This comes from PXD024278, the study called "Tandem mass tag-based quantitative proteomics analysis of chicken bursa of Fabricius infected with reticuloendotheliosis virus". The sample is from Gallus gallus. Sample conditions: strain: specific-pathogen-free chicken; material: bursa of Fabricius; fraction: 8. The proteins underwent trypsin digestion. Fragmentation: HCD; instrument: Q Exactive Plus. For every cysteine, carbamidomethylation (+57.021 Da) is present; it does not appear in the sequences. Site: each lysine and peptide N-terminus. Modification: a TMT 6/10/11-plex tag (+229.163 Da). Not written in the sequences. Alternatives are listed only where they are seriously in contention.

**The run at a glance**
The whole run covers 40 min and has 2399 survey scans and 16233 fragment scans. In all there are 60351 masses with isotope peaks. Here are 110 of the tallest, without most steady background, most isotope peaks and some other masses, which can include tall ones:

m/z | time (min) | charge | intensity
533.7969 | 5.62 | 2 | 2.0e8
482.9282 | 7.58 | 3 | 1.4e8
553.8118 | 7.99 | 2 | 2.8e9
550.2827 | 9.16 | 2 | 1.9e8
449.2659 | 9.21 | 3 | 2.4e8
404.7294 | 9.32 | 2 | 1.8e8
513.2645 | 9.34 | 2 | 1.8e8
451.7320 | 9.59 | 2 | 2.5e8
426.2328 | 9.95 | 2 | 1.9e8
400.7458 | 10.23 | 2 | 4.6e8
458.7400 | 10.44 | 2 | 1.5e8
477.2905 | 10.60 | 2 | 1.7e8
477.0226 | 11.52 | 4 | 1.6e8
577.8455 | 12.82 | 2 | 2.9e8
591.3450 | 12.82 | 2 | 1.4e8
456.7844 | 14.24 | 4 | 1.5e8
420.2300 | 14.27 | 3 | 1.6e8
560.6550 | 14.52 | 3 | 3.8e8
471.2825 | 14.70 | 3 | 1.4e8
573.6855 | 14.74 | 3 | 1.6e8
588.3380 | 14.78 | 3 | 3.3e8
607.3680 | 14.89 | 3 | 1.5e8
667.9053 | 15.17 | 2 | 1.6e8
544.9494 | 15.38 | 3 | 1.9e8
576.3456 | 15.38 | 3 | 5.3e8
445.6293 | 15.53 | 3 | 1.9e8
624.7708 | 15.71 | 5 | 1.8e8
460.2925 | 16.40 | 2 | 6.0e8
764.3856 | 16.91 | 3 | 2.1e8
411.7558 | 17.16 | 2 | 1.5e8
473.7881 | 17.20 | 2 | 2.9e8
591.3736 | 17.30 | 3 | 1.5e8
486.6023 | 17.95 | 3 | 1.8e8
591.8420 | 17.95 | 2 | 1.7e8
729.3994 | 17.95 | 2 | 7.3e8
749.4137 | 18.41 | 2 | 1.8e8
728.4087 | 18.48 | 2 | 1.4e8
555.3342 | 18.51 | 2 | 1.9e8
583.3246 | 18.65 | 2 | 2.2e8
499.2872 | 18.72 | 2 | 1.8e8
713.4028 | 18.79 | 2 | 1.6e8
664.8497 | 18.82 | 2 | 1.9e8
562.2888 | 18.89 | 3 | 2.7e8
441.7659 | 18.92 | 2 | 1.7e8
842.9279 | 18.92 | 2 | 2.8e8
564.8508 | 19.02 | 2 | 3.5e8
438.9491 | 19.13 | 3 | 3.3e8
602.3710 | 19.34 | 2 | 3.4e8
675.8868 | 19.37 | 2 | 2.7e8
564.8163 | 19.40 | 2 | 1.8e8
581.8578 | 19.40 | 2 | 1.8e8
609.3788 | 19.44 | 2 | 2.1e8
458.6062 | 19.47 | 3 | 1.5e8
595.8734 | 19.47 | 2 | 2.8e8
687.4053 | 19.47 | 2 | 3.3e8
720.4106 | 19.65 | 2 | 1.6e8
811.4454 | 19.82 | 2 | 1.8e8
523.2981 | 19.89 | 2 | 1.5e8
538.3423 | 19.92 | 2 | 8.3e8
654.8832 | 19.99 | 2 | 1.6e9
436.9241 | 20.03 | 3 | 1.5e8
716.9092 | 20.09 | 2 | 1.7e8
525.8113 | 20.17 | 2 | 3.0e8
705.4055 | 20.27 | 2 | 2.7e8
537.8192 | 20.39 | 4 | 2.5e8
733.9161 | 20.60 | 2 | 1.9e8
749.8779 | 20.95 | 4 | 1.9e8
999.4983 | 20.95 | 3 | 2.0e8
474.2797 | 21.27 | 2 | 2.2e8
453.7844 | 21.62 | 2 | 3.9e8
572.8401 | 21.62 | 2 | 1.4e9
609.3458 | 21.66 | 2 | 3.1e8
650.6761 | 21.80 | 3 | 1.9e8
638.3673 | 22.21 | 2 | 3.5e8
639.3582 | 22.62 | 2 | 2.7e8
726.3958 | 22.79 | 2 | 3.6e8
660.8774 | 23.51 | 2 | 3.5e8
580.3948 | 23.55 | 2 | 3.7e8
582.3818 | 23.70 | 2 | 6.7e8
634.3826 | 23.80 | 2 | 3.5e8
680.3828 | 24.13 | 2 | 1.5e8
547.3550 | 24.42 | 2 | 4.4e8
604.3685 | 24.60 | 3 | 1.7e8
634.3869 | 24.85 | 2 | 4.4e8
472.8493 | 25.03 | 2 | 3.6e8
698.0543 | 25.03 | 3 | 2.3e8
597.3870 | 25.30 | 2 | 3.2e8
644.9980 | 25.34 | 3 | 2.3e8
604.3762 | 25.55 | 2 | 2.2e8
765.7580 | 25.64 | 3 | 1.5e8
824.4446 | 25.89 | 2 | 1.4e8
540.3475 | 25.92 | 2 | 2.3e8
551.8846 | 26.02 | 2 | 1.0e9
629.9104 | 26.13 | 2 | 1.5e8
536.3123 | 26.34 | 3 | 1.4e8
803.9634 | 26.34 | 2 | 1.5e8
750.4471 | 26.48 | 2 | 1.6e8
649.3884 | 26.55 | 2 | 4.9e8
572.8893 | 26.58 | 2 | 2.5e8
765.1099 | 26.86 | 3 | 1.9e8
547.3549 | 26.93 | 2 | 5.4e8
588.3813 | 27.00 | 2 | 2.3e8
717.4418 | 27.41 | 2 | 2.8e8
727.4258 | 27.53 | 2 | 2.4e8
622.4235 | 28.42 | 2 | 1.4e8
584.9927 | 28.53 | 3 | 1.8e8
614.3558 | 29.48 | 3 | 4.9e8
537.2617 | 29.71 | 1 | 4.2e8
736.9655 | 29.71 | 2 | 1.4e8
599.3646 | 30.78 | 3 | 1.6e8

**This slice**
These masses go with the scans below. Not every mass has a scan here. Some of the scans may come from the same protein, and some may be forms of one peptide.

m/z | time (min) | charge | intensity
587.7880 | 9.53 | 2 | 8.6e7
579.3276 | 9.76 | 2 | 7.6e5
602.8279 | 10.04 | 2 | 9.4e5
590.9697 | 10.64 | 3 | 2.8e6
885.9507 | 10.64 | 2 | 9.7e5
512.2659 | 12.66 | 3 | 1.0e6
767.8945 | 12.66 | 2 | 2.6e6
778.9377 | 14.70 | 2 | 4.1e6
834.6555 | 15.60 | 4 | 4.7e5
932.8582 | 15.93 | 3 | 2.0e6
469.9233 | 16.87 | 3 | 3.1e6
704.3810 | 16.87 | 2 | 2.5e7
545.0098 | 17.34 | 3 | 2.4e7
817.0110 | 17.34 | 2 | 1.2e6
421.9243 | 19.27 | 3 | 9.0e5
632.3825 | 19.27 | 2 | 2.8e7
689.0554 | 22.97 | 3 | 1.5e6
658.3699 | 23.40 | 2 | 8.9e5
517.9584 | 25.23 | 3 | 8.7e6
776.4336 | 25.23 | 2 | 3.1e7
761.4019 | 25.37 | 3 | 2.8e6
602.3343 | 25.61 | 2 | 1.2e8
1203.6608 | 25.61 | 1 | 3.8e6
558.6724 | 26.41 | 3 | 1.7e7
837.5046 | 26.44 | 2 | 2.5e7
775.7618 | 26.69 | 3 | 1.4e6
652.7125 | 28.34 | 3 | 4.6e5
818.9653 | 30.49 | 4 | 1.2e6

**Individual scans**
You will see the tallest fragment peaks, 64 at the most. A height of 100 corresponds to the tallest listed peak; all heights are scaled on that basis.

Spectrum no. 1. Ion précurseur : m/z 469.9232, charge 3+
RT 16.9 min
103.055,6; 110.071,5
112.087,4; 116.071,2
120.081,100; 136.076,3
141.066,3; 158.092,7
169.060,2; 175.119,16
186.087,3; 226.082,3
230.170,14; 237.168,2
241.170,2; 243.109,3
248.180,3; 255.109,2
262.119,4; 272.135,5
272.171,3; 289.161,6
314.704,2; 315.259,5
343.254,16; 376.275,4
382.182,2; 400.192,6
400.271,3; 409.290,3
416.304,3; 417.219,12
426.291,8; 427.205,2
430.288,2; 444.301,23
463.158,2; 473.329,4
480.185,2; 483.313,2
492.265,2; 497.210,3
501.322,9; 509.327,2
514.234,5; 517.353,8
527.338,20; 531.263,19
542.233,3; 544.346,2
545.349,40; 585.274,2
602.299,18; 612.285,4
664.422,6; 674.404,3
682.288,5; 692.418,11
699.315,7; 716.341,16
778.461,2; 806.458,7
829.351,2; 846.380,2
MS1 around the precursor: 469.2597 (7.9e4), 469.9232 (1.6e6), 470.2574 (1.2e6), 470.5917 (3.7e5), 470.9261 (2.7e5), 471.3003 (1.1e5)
Likeliest peptide: LTTFNANQNR
Certainty: 0.99
Protein: Mimecan (OGN, Q9W6H0)
Annotated peaks:
- R-NH3 immonium, 112.087
- F immonium, 120.081
- y1-NH3, 158.092
- y1, 175.119
- internal NA, 186.087
- intact tag, 230.170
- internal NQ, 243.109
- internal FN, 262.119
- y2-NH3, 272.135
- y2, 289.161
- a1, 315.259
- b1, 343.254
- y3-NH3, 400.192
- a2, 416.304
- y3, 417.219
- b2-H2O, 426.291
- b2, 444.301
- y4-NH3, 514.234
- a3, 517.353
- b3-H2O, 527.338
- y4, 531.263
- b3, 545.349
- y5-NH3, 585.274
- y5, 602.299
- a4, 664.422
- b4-H2O, 674.404
- b4, 692.418
- y6-NH3, 699.315
- y6, 716.341
- a5, 778.461
- b5, 806.458
- y7-NH3, 846.380

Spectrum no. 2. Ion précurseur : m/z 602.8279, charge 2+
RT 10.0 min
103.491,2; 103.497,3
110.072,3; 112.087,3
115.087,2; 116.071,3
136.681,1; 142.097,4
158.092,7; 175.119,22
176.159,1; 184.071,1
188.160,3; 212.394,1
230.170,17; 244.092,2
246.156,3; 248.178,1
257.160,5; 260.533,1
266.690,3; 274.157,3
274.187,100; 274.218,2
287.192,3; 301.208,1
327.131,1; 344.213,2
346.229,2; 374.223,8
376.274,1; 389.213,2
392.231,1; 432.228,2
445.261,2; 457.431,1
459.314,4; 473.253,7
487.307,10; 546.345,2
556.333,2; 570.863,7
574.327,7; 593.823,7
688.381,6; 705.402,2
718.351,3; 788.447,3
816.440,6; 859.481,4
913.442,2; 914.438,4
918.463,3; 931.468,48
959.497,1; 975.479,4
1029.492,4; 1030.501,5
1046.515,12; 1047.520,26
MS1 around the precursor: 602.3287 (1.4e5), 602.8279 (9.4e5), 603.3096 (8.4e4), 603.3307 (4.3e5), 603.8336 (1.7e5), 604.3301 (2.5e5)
Likeliest peptide: GSLSNQDVR
Certainty: 0.99
Protein: Synemin (Q90662)
Annotated peaks:
- R-NH3 immonium, 112.087
- y1-NH3, 158.092
- y1, 175.119
- intact tag, 230.170
- internal QD, 244.092
- y2-NH3, 257.160
- y2, 274.187
- b1, 287.192
- a2, 346.229
- b2, 374.223
- y3, 389.213
- a3, 459.314
- b3, 487.307
- b4-H2O, 556.333
- precursor-H2O++, 593.823
- b5, 688.381
- y6, 718.351
- a6, 788.447
- b6, 816.440
- b7-NH3, 914.438
- y8, 918.463
- b7, 931.468

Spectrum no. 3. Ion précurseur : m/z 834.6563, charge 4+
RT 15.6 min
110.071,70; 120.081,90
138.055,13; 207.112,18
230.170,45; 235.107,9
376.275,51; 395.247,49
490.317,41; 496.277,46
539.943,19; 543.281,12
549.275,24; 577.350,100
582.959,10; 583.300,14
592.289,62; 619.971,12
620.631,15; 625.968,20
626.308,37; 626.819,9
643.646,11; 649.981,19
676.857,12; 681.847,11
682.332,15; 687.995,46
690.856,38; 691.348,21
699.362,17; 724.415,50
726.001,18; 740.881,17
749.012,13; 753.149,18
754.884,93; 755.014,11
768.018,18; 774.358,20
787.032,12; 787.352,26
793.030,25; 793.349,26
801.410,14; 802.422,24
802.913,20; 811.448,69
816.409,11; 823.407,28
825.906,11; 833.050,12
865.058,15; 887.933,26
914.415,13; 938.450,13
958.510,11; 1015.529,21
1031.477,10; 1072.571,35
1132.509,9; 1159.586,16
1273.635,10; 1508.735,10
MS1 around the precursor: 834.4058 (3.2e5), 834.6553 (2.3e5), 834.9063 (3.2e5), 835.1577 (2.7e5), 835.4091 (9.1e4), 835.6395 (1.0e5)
Likeliest peptide: KSDSDSSSQQHETADNSGGFSFSNK picked at isotope +1
Certainty: 0.95
Protein: TBC1 domain family member 1 (TBC1D1, A0A8V0YRV2)
Annotated peaks:
- H immonium, 110.071
- F immonium, 120.081
- internal FS-CO, 207.112
- intact tag, 230.170
- internal FS, 235.107
- y1, 376.275
- b3++, 395.247
- y2, 490.317
- b5++, 496.277
- b11+++, 549.275
- y3, 577.350
- b7++, 583.300
- b12+++, 592.289
- b13+++, 625.968
- b13+++ isotope, 626.308
- b8++, 626.819
- b9-H2O++, 681.847
- b9-NH3++, 682.332
- b15+++, 687.995
- b9++, 690.856
- y4, 724.415
- b16+++, 726.001
- b10++, 754.884
- b17+++, 755.014
- b19+++, 793.030
- y5, 811.448
- b11++, 823.407
- b12++, 887.933
- b13++, 938.450
- y6, 958.510
- y7, 1015.529
- b15++, 1031.477
- y8, 1072.571
- y9, 1159.586
- y10, 1273.635
- b10, 1508.735

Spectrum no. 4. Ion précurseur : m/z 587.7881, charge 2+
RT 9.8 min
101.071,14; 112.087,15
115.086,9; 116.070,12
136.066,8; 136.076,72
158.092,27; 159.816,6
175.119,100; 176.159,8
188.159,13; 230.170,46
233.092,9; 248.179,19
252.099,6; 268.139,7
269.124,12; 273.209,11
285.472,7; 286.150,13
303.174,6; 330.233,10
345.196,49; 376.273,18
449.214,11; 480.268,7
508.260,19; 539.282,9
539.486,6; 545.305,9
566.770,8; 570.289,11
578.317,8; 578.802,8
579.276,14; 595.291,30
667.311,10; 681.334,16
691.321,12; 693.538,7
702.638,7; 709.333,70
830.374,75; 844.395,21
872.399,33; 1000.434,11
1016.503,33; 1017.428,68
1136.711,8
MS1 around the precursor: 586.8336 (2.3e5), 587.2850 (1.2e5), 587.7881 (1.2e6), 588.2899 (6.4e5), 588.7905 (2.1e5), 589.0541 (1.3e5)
Likeliest peptide: DYSNYQR
Certainty: 0.99
Protein: Cell cycle associated protein 1 (CAPRIN1, Q5XNV3)
Annotated peaks:
- Q immonium, 101.071
- R-NH3 immonium, 112.087
- Y immonium, 136.076
- y1-NH3, 158.092
- y1, 175.119
- intact tag, 230.170
- y2-NH3, 286.150
- y2, 303.174
- b1, 345.196
- y3-NH3, 449.214
- a2, 480.268
- b2, 508.260
- precursor-NH3++, 579.276
- b3, 595.291
- y5, 667.311
- a4, 681.334
- b4-H2O, 691.321
- b4, 709.333
- y6, 830.374
- a5, 844.395
- b5, 872.399

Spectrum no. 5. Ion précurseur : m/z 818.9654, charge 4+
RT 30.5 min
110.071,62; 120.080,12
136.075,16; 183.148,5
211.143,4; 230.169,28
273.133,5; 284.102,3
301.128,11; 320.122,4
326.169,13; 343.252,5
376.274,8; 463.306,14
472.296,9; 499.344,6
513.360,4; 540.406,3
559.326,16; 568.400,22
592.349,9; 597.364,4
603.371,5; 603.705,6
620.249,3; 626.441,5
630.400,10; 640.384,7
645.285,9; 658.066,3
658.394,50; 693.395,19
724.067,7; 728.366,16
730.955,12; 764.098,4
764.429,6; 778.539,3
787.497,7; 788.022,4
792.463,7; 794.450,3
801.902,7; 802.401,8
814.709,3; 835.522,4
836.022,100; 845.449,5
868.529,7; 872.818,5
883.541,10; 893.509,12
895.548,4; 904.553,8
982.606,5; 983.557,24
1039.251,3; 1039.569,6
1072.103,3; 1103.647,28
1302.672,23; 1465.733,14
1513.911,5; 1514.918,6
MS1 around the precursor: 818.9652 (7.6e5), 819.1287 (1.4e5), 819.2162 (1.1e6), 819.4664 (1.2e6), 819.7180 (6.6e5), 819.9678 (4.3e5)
Likeliest peptide: LESVPLDFGDYHPLKPITVTESK
Certainty: 0.99
Protein: VPS35 endosomal protein-sorting factor-like (C16orf62, A0A8V0YX79)
Annotated peaks:
- H immonium, 110.071
- F immonium, 120.080
- Y immonium, 136.075
- internal PL-CO, 183.148
- internal PL, 211.143
- intact tag, 230.169
- internal YH-CO, 273.133
- internal YH, 301.128
- internal DFG, 320.122
- internal PLD, 326.169
- b1, 343.252
- y1, 376.274
- y2, 463.306
- b2, 472.296
- b3, 559.326
- internal PLK, 568.400
- y3, 592.349
- y12+++, 603.371
- y12+++ isotope, 603.705
- a4, 630.400
- b4-H2O, 640.384
- internal PLDFGD, 645.285
- b4, 658.394
- y4, 693.395
- b15+++, 724.067
- y9++, 730.955
- y16+++, 764.098
- y16+++ isotope, 764.429
- internal PLKPI, 778.539
- y10++, 787.497
- y5, 792.463
- b12++, 801.902
- b12++ isotope, 802.401
- precursor-NH3++++, 814.709
- y11++, 836.022
- b6, 868.529
- y6, 893.509
- y12-H2O++, 895.548
- y12++, 904.553
- b7, 983.557
- y15++, 1072.103
- y8, 1103.647
- b10, 1302.672
- b11, 1465.733

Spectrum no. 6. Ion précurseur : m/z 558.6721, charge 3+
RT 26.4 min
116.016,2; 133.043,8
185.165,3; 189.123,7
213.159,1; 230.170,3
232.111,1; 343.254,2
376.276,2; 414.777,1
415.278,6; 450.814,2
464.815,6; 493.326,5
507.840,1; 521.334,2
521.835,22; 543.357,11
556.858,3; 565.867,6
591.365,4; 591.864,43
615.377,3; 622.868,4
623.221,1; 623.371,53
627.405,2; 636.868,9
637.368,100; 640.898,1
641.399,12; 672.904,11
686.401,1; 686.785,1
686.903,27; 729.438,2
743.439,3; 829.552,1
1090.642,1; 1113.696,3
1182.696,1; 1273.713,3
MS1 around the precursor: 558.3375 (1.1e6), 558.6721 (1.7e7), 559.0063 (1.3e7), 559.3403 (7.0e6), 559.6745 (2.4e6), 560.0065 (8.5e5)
Likeliest peptide: IKEVGGACVLVA
Certainty: 0.99
Protein: Large ribosomal subunit protein uL15 (RPL27A, A0A8V0ZL98)
Annotated peaks:
- C(cam) immonium, 133.043
- internal VL-CO, 185.165
- y2, 189.123
- internal VL, 213.159
- intact tag, 230.170
- b1, 343.254
- b3++, 415.278
- b4++, 464.815
- b5++, 493.326
- b6++, 521.835
- b8++, 637.368
- b9++, 686.903
- b10++, 743.439
- b3, 829.552
- b7, 1113.696
- b8, 1273.713

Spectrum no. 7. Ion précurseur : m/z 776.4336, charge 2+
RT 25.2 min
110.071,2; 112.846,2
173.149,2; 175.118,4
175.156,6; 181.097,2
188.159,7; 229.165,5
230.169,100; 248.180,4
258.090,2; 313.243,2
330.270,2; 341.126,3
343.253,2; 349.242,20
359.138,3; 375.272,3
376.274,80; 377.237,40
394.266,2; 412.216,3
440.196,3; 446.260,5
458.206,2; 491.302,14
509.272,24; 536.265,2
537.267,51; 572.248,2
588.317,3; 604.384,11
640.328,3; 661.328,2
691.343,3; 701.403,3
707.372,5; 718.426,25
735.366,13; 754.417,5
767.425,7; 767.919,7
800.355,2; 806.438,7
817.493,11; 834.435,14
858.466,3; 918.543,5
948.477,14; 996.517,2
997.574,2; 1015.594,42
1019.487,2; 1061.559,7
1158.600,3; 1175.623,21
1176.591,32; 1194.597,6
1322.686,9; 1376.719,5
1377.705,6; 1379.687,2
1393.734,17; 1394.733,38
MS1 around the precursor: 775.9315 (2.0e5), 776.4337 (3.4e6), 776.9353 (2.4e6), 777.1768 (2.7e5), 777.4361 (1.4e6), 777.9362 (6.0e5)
Likeliest peptide: FCPTVNLDK
Certainty: 0.99
Protein: Large ribosomal subunit protein uL15 (RPL27A, A0A8V0ZL98)
Annotated peaks:
- intact tag, 230.169
- internal CP, 258.090
- internal CPT-H2O, 341.126
- a1, 349.242
- internal CPT, 359.138
- y1, 376.274
- b1, 377.237
- internal PTVN, 412.216
- internal CPTV, 458.206
- y2, 491.302
- a2, 509.272
- b2, 537.267
- y8++, 588.317
- y3, 604.384
- internal PTVNLD, 640.328
- y4-NH3, 701.403
- a4, 707.372
- y4, 718.426
- b4, 735.366
- precursor-H2O++, 767.425
- precursor-NH3++, 767.919
- a5, 806.438
- y5, 817.493
- b5, 834.435
- y6, 918.543
- b6, 948.477
- y7, 1015.594
- b7, 1061.559
- y8, 1175.623
- b8, 1176.591

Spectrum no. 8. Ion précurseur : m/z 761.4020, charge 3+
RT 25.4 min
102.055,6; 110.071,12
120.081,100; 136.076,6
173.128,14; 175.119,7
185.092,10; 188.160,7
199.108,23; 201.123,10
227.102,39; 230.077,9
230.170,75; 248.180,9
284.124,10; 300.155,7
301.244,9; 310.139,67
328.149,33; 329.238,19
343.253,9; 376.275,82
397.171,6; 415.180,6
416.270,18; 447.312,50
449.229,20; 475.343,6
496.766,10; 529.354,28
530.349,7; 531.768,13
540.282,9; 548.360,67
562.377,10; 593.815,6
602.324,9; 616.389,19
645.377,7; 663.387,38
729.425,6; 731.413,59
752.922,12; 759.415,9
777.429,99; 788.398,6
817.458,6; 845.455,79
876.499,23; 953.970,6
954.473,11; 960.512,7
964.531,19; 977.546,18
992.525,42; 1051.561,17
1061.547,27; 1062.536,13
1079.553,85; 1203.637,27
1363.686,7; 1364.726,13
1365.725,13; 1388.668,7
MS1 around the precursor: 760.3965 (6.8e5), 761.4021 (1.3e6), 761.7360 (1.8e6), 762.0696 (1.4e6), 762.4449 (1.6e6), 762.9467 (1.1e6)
Likeliest peptide: VSLSDNFSPETVNDTAK
Certainty: 0.99
Protein: VPS35 endosomal protein-sorting factor-like (C16orf62, A0A8V0YX79)
Annotated peaks:
- E immonium, 102.055
- F immonium, 120.081
- internal SL-CO, 173.128
- internal SP, 185.092
- internal PE-CO, 199.108
- internal SL, 201.123
- internal PE, 227.102
- internal DN, 230.077
- intact tag, 230.170
- a1, 301.244
- internal PET-H2O, 310.139
- internal PET, 328.149
- b1, 329.238
- y1, 376.275
- internal SPET, 415.180
- b2, 416.270
- y2, 447.312
- b3, 529.354
- y3-H2O, 530.349
- y3, 548.360
- y9-NH3++, 593.815
- y9++, 602.324
- b4, 616.389
- y4-H2O, 645.377
- y4, 663.387
- b5, 731.413
- y5-H2O, 759.415
- y5, 777.429
- a6, 817.458
- b6, 845.455
- y6, 876.499
- y7-NH3, 960.512
- a7, 964.531
- y7, 977.546
- b7, 992.525
- a8, 1051.561
- b8-H2O, 1061.547
- b8-NH3, 1062.536
- b8, 1079.553
- y9, 1203.637

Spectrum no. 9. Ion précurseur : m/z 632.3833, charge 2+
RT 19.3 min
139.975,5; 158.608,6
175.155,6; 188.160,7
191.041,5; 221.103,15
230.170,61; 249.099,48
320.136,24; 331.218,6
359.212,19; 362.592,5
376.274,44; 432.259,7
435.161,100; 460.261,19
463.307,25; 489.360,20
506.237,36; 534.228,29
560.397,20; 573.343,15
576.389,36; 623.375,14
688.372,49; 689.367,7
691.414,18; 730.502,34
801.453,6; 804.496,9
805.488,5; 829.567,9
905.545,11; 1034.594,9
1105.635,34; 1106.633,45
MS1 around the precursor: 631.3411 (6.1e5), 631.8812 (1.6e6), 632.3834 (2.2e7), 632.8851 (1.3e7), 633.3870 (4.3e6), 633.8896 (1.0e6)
Likeliest peptide: ETIDISK
Certainty: 0.99
Protein: Acetoacetyl-CoA synthetase (AACS, Q5ZLG0)
Annotated peaks:
- intact tag, 230.170
- a1, 331.218
- b1, 359.212
- y1, 376.274
- a2, 432.259
- b2, 460.261
- y2, 463.307
- b3, 573.343
- y3, 576.389
- precursor-H2O++, 623.375
- b4, 688.372
- y4, 691.414
- b5, 801.453
- y5, 804.496
- y6, 905.545

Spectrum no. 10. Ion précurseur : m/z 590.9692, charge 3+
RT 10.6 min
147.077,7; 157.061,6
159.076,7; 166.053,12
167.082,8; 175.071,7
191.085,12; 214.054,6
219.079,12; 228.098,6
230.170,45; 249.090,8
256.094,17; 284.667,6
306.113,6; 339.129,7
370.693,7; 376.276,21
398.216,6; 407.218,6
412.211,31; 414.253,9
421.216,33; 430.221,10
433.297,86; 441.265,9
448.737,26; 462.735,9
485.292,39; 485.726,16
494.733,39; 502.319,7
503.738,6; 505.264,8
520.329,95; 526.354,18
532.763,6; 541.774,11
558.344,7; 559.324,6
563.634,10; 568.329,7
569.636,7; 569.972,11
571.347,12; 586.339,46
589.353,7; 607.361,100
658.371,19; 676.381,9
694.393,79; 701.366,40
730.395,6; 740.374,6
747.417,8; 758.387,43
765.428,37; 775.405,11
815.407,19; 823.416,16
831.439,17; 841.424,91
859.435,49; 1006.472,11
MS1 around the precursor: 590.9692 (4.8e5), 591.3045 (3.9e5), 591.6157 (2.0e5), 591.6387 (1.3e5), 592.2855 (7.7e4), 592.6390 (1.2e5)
Likeliest peptide: PSATN(+0.98)GTM(+15.99)ASSSGK
Certainty: 0.99
Protein: Cell cycle associated protein 1 (CAPRIN1, Q5XNV3)
Annotated peaks:
- internal SS-CO, 147.077
- internal SS-H2O, 157.061
- internal SA, 159.076
- internal SS, 175.071
- internal M(+15.99)A-CO, 191.085
- internal M(+15.99)A, 219.079
- intact tag, 230.170
- internal TM(+15.99), 249.090
- internal GTM(+15.99), 306.113
- y1, 376.276
- b2, 414.253
- y2, 433.297
- b3, 485.292
- y3-H2O, 502.319
- y3, 520.329
- a4, 558.344
- b4-H2O, 568.329
- precursor-CH4SO+++, 569.636
- precursor-CH4SO+++ isotope, 569.972
- b4, 586.339
- y4-H2O, 589.353
- y4, 607.361
- y5-H2O, 676.381
- y5, 694.393
- b5, 701.366
- a6, 730.395
- b6-H2O, 740.374
- y6-H2O, 747.417
- b6, 758.387
- y6, 765.428
- a7, 831.439
- b7-H2O, 841.424
- b7, 859.435
- b8, 1006.472

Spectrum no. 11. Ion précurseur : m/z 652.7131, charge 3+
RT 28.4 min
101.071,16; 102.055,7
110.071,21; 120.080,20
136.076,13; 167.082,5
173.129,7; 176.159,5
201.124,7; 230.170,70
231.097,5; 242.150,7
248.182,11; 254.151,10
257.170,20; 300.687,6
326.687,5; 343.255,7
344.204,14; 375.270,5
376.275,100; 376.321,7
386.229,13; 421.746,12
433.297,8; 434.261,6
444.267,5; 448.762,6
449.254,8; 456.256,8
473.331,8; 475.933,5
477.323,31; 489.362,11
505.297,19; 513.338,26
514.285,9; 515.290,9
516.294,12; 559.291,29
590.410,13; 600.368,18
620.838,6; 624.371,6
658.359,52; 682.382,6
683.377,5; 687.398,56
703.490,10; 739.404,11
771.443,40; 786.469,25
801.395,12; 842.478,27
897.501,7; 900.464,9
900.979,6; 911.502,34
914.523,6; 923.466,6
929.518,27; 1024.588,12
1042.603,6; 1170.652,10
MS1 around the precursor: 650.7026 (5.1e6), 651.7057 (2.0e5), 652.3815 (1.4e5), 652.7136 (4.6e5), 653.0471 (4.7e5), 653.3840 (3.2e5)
Likeliest peptide: VDDVLASLQVSSHK
Certainty: 0.99
Protein: SEC14-like protein 1 (SEC14L1, A0A8V1AKE9)
Annotated peaks:
- Q immonium, 101.071
- H immonium, 110.071
- internal SL-CO, 173.129
- internal SL, 201.124
- intact tag, 230.170
- internal LQ, 242.150
- y2++, 257.170
- y3++, 300.687
- y4++, 344.204
- y1, 376.275
- b2, 444.267
- y6-H2O++, 448.762
- y6-NH3++, 449.254
- y7-H2O++, 505.297
- y2, 513.338
- b3, 559.291
- y3, 600.368
- b4, 658.359
- y4, 687.398
- b5, 771.443
- y5, 786.469
- b6, 842.478
- y6-NH3, 897.501
- b7-H2O, 911.502
- y6, 914.523
- b7, 929.518
- b8-H2O, 1024.588
- b8, 1042.603
- b9, 1170.652

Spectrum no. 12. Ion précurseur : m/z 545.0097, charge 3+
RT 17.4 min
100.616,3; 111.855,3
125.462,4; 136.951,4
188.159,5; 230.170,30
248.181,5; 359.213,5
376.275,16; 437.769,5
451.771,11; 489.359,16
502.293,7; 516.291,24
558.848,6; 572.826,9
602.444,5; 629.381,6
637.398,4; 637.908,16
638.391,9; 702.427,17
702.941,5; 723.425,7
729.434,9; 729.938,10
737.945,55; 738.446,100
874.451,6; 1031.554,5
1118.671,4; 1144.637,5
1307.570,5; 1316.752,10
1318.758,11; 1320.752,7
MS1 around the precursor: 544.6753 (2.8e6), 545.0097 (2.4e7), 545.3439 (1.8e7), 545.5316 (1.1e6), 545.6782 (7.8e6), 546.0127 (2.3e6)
Likeliest peptide: EGKEEILK
Certainty: 0.98
Protein: Acetoacetyl-CoA synthetase (AACS, Q5ZLG0)
Annotated peaks:
- intact tag, 230.170
- b1, 359.213
- y1, 376.275
- b4++, 451.771
- y2, 489.359
- b5++, 516.291
- y3, 602.444
- b7++, 629.381
- y7++, 637.908
- internal KEEI, 729.434

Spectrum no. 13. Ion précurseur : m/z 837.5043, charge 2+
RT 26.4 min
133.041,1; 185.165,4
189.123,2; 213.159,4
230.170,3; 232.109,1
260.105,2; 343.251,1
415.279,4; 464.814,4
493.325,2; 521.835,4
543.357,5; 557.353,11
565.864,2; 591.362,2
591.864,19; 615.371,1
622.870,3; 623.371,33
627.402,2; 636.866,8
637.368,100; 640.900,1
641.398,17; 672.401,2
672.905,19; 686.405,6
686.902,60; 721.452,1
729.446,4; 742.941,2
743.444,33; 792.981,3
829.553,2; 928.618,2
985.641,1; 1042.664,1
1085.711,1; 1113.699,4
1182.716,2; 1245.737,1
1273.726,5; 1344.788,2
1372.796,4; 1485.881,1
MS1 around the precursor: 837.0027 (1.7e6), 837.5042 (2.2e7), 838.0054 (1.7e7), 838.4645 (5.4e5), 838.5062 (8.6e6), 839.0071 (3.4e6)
Same neutral mass as scan 6, at another charge and at about the same time. Shared peaks include that scan's b3, b6++, b7, b8, b8++, b9++, b10++ and y2.
Likeliest peptide: IKEVGGACVLVA
Certainty: 0.99
Protein: Large ribosomal subunit protein uL15 (RPL27A, A0A8V0ZL98)
Annotated peaks:
- C(cam) immonium, 133.041
- internal VL-CO, 185.165
- y2, 189.123
- internal VL, 213.159
- intact tag, 230.170
- internal CV-CO, 232.109
- internal CV, 260.105
- b1, 343.251
- b6++, 521.835
- b7++, 557.353
- b8++, 637.368
- b9++, 686.902
- b10++, 743.444
- b11++, 792.981
- b3, 829.553
- b4, 928.618
- b5, 985.641
- b6, 1042.664
- a7, 1085.711
- b7, 1113.699
- a8, 1245.737
- b8, 1273.726
- b9, 1372.796
- b10, 1485.881

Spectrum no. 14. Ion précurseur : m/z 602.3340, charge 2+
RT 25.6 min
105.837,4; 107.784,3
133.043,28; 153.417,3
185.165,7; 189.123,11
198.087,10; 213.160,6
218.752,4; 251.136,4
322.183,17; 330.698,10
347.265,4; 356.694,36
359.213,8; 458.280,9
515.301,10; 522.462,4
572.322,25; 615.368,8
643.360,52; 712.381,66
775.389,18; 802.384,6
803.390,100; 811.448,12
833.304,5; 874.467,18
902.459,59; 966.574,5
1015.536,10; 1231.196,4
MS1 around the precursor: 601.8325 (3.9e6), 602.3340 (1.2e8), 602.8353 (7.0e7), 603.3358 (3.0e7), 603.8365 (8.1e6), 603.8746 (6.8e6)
Compared with scan 13, this peptide measures about 470.34 Da lighter. Recurring here: scan 13's y2. Moved by the same mass: scan 13's b3 to 359.213 (b1 here), b4 to 458.280 (b2 here), b5 to 515.301 (b3 here), b6 to 572.322 (b4 here), b7 to 643.360 (b5 here).
Likeliest peptide: EVGGACVLVA
Certainty: 0.99
Protein: Large ribosomal subunit protein uL15 (RPL27A, A0A8V0ZL98)
Annotated peaks:
- C(cam) immonium, 133.043
- internal VL-CO, 185.165
- y2, 189.123
- internal VL, 213.160
- b1, 359.213
- b2, 458.280
- b3, 515.301
- b4, 572.322
- a5, 615.368
- b5, 643.360
- b6, 803.390
- a7, 874.467
- b7, 902.459
- b8, 1015.536

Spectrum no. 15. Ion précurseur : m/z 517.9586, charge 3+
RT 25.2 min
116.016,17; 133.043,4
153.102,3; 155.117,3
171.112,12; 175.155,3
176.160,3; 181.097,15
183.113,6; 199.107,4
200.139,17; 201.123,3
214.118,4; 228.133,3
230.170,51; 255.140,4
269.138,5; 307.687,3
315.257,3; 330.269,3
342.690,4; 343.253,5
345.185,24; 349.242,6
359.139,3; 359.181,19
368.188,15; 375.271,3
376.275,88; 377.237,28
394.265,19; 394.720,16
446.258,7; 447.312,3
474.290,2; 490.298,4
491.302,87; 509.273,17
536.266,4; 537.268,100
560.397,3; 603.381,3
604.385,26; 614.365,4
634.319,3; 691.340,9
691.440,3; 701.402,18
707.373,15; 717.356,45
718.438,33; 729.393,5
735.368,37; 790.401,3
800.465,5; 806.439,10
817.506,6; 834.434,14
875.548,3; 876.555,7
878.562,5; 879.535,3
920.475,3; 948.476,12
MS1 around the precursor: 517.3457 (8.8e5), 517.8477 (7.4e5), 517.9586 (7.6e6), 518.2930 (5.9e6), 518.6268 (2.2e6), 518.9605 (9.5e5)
The same neutral mass as scan 7, at another charge and at about the same time. Shared peaks include that scan's b1, b2, b4, b5, b6, y1, y2 and y3.
Likeliest peptide: FCPTVNLDK
Certainty: 0.99
Protein: Large ribosomal subunit protein uL15 (RPL27A, A0A8V0ZL98)
Annotated peaks:
- C(cam) immonium, 133.043
- internal PT-CO, 171.112
- internal PT-H2O, 181.097
- internal TV-H2O, 183.113
- internal PT, 199.107
- internal NL-CO, 200.139
- internal TV, 201.123
- internal VN, 214.118
- internal NL, 228.133
- intact tag, 230.170
- a1, 349.242
- internal CPT, 359.139
- y1, 376.275
- b1, 377.237
- y2, 491.302
- a2, 509.273
- b2, 537.268
- y3, 604.385
- b3, 634.319
- y4-NH3, 701.402
- a4, 707.373
- b4-H2O, 717.356
- b4, 735.368
- y5-NH3, 800.465
- a5, 806.439
- b5, 834.434
- b6, 948.476

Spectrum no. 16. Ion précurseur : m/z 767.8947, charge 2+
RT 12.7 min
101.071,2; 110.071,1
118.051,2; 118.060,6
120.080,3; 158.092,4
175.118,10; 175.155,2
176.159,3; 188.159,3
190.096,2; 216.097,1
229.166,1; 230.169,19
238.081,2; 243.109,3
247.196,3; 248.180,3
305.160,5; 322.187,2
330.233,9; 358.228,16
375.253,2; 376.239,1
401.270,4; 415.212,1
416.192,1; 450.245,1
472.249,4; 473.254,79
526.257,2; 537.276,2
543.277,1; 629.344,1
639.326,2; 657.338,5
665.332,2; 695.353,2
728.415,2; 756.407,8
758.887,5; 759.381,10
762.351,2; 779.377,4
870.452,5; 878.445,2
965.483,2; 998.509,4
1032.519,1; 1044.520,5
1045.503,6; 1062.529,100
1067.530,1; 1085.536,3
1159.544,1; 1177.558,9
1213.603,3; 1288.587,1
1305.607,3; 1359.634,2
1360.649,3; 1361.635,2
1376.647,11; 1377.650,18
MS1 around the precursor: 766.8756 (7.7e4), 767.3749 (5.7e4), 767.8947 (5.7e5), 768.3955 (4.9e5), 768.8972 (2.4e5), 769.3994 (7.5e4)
Likeliest peptide: QDPSVNQSQFR
Certainty: 0.99
Protein: Synemin (Q90662)
Annotated peaks:
- Q immonium, 101.071
- F immonium, 120.080
- y1-NH3, 158.092
- y1, 175.118
- internal QS, 216.097
- intact tag, 230.169
- internal NQ, 243.109
- y2-NH3, 305.160
- y2, 322.187
- a1, 330.233
- b1, 358.228
- y3, 450.245
- b2, 473.254
- internal PSVNQ, 526.257
- y4, 537.276
- a4, 629.344
- b4-H2O, 639.326
- b4, 657.338
- y5, 665.332
- a5, 728.415
- b5, 756.407
- precursor-H2O++, 758.887
- precursor-NH3++, 759.381
- y6-NH3, 762.351
- y6, 779.377
- b6, 870.452
- y7, 878.445
- y8, 965.483
- b7, 998.509
- y9-H2O, 1044.520
- y9-NH3, 1045.503
- y9, 1062.529
- b8-H2O, 1067.530
- b8, 1085.536
- y10-H2O, 1159.544
- y10, 1177.558
- b9, 1213.603

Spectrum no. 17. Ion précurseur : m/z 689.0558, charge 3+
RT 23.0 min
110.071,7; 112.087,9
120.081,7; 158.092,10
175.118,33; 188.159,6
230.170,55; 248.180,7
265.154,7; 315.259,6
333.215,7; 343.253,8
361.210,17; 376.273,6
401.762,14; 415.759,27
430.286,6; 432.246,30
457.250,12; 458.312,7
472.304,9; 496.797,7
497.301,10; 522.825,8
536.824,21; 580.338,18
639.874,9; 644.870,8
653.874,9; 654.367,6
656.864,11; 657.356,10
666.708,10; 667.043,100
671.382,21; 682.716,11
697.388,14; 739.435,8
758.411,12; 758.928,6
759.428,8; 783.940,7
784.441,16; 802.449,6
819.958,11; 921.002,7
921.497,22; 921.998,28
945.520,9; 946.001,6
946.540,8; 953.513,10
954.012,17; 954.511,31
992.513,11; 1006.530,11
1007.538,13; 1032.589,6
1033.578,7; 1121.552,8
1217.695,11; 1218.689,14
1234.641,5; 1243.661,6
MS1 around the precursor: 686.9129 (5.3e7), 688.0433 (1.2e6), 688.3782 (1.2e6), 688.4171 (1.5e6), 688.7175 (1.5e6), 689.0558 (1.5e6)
Likeliest peptide: KNELESFSPLAQSR picked at isotope +1
Certainty: 0.99
Protein: HBS1 like translational GTPase (HBS1L, A0A8V0XPX1)
Annotated peaks:
- R-NH3 immonium, 112.087
- F immonium, 120.081
- y1-NH3, 158.092
- y1, 175.118
- intact tag, 230.170
- b3++, 415.759
- b4++, 472.304
- b5++, 536.824
- b6++, 580.338
- b7-H2O++, 644.870
- b7++, 653.874
- y6, 671.382
- precursor-H2O+++, 682.716
- b8++, 697.388
- y7, 758.411
- b10++, 802.449
- b13++, 945.520
- y9, 992.513
- y10, 1121.552
- y11, 1234.641

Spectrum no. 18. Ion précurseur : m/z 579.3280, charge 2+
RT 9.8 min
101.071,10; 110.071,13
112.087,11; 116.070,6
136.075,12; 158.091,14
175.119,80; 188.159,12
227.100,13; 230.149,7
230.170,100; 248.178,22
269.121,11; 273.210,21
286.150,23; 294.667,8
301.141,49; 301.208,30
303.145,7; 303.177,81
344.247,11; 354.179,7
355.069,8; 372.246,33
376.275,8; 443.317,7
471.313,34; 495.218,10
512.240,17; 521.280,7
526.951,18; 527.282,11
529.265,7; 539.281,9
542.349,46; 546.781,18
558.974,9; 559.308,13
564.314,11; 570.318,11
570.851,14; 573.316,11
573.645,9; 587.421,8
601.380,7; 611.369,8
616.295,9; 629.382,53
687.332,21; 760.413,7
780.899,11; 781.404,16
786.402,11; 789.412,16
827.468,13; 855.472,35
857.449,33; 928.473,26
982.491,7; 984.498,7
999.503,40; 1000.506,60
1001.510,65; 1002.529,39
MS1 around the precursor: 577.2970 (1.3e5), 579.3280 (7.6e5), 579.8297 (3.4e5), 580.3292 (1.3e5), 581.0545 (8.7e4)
Likeliest peptide: AAVASPEQR
Certainty: 0.99
Protein: Homeobox even-skipped homolog protein 2 (EVX2, A0A8V1A6N9)
Annotated peaks:
- Q immonium, 101.071
- R-NH3 immonium, 112.087
- y1-NH3, 158.091
- y1, 175.119
- internal PE, 227.100
- intact tag, 230.170
- a1, 273.210
- y2-NH3, 286.150
- b1, 301.208
- y2, 303.177
- a2, 344.247
- b2, 372.246
- a3, 443.317
- b3, 471.313
- y4-NH3, 512.240
- y4, 529.265
- b4, 542.349
- precursor-H2O++, 570.318
- b5-H2O, 611.369
- y5, 616.295
- b5, 629.382
- y6, 687.332
- y7, 786.402
- b7, 855.472
- y8, 857.449

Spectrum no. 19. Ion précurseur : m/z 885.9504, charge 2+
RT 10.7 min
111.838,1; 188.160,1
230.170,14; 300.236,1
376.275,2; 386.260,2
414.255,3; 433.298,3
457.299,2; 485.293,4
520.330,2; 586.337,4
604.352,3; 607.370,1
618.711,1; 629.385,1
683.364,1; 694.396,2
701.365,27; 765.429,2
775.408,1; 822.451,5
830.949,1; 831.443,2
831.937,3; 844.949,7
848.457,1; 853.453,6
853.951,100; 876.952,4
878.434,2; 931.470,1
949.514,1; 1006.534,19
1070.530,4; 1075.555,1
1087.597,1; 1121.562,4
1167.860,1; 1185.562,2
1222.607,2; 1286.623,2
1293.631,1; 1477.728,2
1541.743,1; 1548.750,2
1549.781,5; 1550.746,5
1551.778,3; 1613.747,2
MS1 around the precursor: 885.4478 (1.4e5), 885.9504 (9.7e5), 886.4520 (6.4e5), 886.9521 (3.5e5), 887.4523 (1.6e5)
The same neutral mass as scan 10, in a different charge state and at about the same time. Recurring here: that scan's b4, b5, y1, y2, y3, y4, y5 and y6.
Likeliest peptide: PSATN(+0.98)GTM(+15.99)ASSSGK
Certainty: 0.99
Protein: Cell cycle associated protein 1 (CAPRIN1, Q5XNV3)
Annotated peaks:
- intact tag, 230.170
- y1, 376.275
- a2, 386.260
- b2, 414.255
- y2, 433.298
- a3, 457.299
- b3, 485.293
- y3, 520.330
- b4, 586.337
- y4, 607.370
- b5-H2O, 683.364
- y5, 694.396
- b5, 701.365
- y6, 765.429
- precursor-CH4SO++, 853.951
- precursor-H2O++, 876.952
- y8-CH4SO, 949.514
- y9-CH4SO, 1006.534
- y9, 1070.530
- y10-CH4SO, 1121.562
- y10, 1185.562
- y11-CH4SO, 1222.607
- y11, 1286.623

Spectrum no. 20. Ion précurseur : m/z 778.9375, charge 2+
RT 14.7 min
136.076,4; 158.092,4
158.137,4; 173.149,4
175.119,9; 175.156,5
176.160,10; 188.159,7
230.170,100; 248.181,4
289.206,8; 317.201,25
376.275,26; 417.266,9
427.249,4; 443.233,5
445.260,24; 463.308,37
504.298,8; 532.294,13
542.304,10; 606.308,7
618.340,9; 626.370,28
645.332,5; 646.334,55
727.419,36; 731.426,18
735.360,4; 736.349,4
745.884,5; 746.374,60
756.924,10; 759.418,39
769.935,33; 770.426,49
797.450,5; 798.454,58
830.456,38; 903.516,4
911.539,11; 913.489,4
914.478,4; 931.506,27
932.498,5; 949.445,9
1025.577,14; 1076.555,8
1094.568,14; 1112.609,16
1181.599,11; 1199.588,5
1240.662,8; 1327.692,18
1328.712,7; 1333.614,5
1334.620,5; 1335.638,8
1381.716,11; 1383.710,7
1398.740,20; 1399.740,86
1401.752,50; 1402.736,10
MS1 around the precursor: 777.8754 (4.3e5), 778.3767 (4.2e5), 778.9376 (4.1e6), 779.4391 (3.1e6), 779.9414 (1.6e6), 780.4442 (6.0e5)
Likeliest peptide: SQSNIATYSK
Certainty: 0.99
Protein: Ig-like domain-containing protein (RCJMB04_10g5, Q5ZKJ6)
Annotated peaks:
- Y immonium, 136.076
- intact tag, 230.170
- a1, 289.206
- b1, 317.201
- y1, 376.275
- a2, 417.266
- b2-H2O, 427.249
- b2, 445.260
- y2, 463.308
- a3, 504.298
- b3, 532.294
- a4, 618.340
- y3, 626.370
- b4, 646.334
- y4, 727.419
- a5, 731.426
- b5, 759.418
- precursor-H2O++, 769.935
- precursor-NH3++, 770.426
- y5, 798.454
- b6, 830.456
- y6, 911.539
- b7-H2O, 913.489
- b7-NH3, 914.478
- b7, 931.506
- y7, 1025.577
- b8-H2O, 1076.555
- b8, 1094.568
- y8, 1112.609
- b9, 1181.599
- y9, 1240.662

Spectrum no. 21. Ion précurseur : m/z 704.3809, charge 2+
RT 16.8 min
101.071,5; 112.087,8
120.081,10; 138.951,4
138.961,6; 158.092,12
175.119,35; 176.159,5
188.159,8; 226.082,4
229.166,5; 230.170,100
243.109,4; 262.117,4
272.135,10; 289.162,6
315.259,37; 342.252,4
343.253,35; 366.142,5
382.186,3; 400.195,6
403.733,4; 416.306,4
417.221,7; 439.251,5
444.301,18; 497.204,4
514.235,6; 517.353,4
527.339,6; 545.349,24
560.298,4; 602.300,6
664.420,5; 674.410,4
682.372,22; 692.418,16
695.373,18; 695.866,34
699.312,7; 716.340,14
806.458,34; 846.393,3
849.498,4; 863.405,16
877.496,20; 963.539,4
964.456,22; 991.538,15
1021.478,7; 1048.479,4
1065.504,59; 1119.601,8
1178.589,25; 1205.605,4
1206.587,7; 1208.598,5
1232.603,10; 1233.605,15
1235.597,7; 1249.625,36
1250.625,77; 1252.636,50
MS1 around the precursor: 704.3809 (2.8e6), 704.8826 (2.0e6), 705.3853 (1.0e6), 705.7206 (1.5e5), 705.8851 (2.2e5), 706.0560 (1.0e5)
Same neutral mass as scan 1, at another charge and at about the same time. The peaks in common include that scan's b3, b4, b5, y1, y2, y3, y5 and y6.
Likeliest peptide: LTTFNANQNR
Certainty: 0.99
Protein: Mimecan (OGN, Q9W6H0)
Annotated peaks:
- Q immonium, 101.071
- R-NH3 immonium, 112.087
- F immonium, 120.081
- y1-NH3, 158.092
- y1, 175.119
- intact tag, 230.170
- internal NQ, 243.109
- internal FN, 262.117
- y2-NH3, 272.135
- y2, 289.162
- a1, 315.259
- b1, 343.253
- y3-NH3, 400.195
- a2, 416.306
- y3, 417.221
- b2, 444.301
- y4-NH3, 514.235
- a3, 517.353
- b3-H2O, 527.339
- b3, 545.349
- y5, 602.300
- a4, 664.420
- b4-H2O, 674.410
- b4, 692.418
- precursor-H2O++, 695.373
- precursor-NH3++, 695.866
- y6-NH3, 699.312
- y6, 716.340
- b5, 806.458
- a6, 849.498
- y7, 863.405
- b6, 877.496
- a7, 963.539
- y8, 964.456
- b7, 991.538
- y9-NH3, 1048.479
- y9, 1065.504
- b8, 1119.601

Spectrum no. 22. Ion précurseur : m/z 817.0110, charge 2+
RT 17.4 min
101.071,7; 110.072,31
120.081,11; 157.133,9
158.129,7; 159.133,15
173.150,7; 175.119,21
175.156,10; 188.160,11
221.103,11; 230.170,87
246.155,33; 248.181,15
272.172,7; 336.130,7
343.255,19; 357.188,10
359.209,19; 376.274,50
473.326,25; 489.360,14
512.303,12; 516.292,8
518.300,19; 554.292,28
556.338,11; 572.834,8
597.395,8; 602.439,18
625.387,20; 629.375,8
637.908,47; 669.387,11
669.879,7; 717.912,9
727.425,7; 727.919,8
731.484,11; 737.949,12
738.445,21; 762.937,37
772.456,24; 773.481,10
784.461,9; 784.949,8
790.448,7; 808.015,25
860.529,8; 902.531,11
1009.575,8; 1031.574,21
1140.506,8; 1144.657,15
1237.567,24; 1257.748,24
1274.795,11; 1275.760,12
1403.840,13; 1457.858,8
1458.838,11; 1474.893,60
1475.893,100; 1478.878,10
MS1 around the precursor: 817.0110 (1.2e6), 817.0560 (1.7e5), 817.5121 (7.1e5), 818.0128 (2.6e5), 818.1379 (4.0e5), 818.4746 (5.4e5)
Same neutral mass as scan 12, at another charge and at about the same time. The peaks in common include that scan's b1, b5++, b7++, y1, y2, y3 and y7++.
Likeliest peptide: EGKEEILK
Certainty: 0.99
Protein: Acetoacetyl-CoA synthetase (AACS, Q5ZLG0)
Annotated peaks:
- intact tag, 230.170
- b1, 359.209
- y1, 376.274
- y2, 489.360
- b5++, 516.292
- b6++, 572.834
- y3, 602.439
- b7++, 629.375
- y7++, 637.908
- y4, 731.484
- b3, 773.481
- precursor-H2O++, 808.015
- y5, 860.529
- b4, 902.531
- b5, 1031.574
- b6, 1144.657
- b7, 1257.748
- y7, 1274.795

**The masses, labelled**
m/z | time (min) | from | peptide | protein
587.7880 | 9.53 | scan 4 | DYSNYQR | CAPRIN1
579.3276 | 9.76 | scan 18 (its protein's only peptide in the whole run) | AAVASPEQR | EVX2 (rests on one peptide)
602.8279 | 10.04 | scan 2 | GSLSNQDVR | Synemin (Q90662)
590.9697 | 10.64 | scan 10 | PSATN(+0.98)GTM(+15.99)ASSSGK | CAPRIN1
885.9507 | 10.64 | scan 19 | PSATN(+0.98)GTM(+15.99)ASSSGK | CAPRIN1
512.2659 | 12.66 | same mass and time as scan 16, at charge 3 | QDPSVNQSQFR | Synemin (Q90662)
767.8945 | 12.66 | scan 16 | QDPSVNQSQFR | Synemin (Q90662)
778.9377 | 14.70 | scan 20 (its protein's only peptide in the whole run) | SQSNIATYSK | Ig-like domain-containing protein (Q5ZKJ6) (rests on one peptide)
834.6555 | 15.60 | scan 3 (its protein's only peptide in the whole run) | KSDSDSSSQQHETADNSGGFSFSNK picked at isotope +1 | TBC1D1 (rests on one peptide)
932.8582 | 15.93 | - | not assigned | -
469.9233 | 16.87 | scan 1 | LTTFNANQNR | OGN
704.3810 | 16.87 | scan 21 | LTTFNANQNR | OGN
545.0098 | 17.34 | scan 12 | EGKEEILK | AACS
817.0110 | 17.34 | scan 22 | EGKEEILK | AACS
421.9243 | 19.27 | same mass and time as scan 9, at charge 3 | ETIDISK | AACS
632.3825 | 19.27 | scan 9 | ETIDISK | AACS
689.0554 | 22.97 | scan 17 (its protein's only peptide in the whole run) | KNELESFSPLAQSR picked at isotope +1 | HBS1L (rests on one peptide)
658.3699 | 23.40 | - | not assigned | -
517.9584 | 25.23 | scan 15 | FCPTVNLDK | RPL27A
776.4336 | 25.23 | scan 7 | FCPTVNLDK | RPL27A
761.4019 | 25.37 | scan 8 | VSLSDNFSPETVNDTAK | C16orf62
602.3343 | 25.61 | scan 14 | EVGGACVLVA | RPL27A
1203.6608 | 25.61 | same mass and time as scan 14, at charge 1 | EVGGACVLVA | RPL27A
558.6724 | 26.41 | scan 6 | IKEVGGACVLVA | RPL27A
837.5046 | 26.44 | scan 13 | IKEVGGACVLVA | RPL27A
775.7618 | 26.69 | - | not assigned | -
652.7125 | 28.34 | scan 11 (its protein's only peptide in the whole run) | VDDVLASLQVSSHK | SEC14L1 (rests on one peptide)
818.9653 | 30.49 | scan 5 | LESVPLDFGDYHPLKPITVTESK | C16orf62

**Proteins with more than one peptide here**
- Scans 2 and 16: 2 peptides of Synemin (Q90662). These scans cover residues 761-769 and 1518-1528 of its 1604 residues.
- Scans 4, 10 and 19: 2 peptides of Cell cycle associated protein 1 (CAPRIN1, Q5XNV3). These scans cover residues 2-15 and 654-660 of its 702 residues.
- Scans 5 and 8: 2 peptides of VPS35 endosomal protein-sorting factor-like (C16orf62, A0A8V0YX79). These scans cover residues 38-60 and 274-290 of its 979 residues.
- Scans 6, 7, 13, 14 and 15: 3 peptides of Large ribosomal subunit protein uL15 (RPL27A, A0A8V0ZL98). These scans cover residues 113-121 and 181-192 of its 192 residues.
- Scans 9, 12 and 22: 2 peptides of Acetoacetyl-CoA synthetase (AACS, Q5ZLG0). These scans cover residues 116-123 and 241-247 of its 667 residues.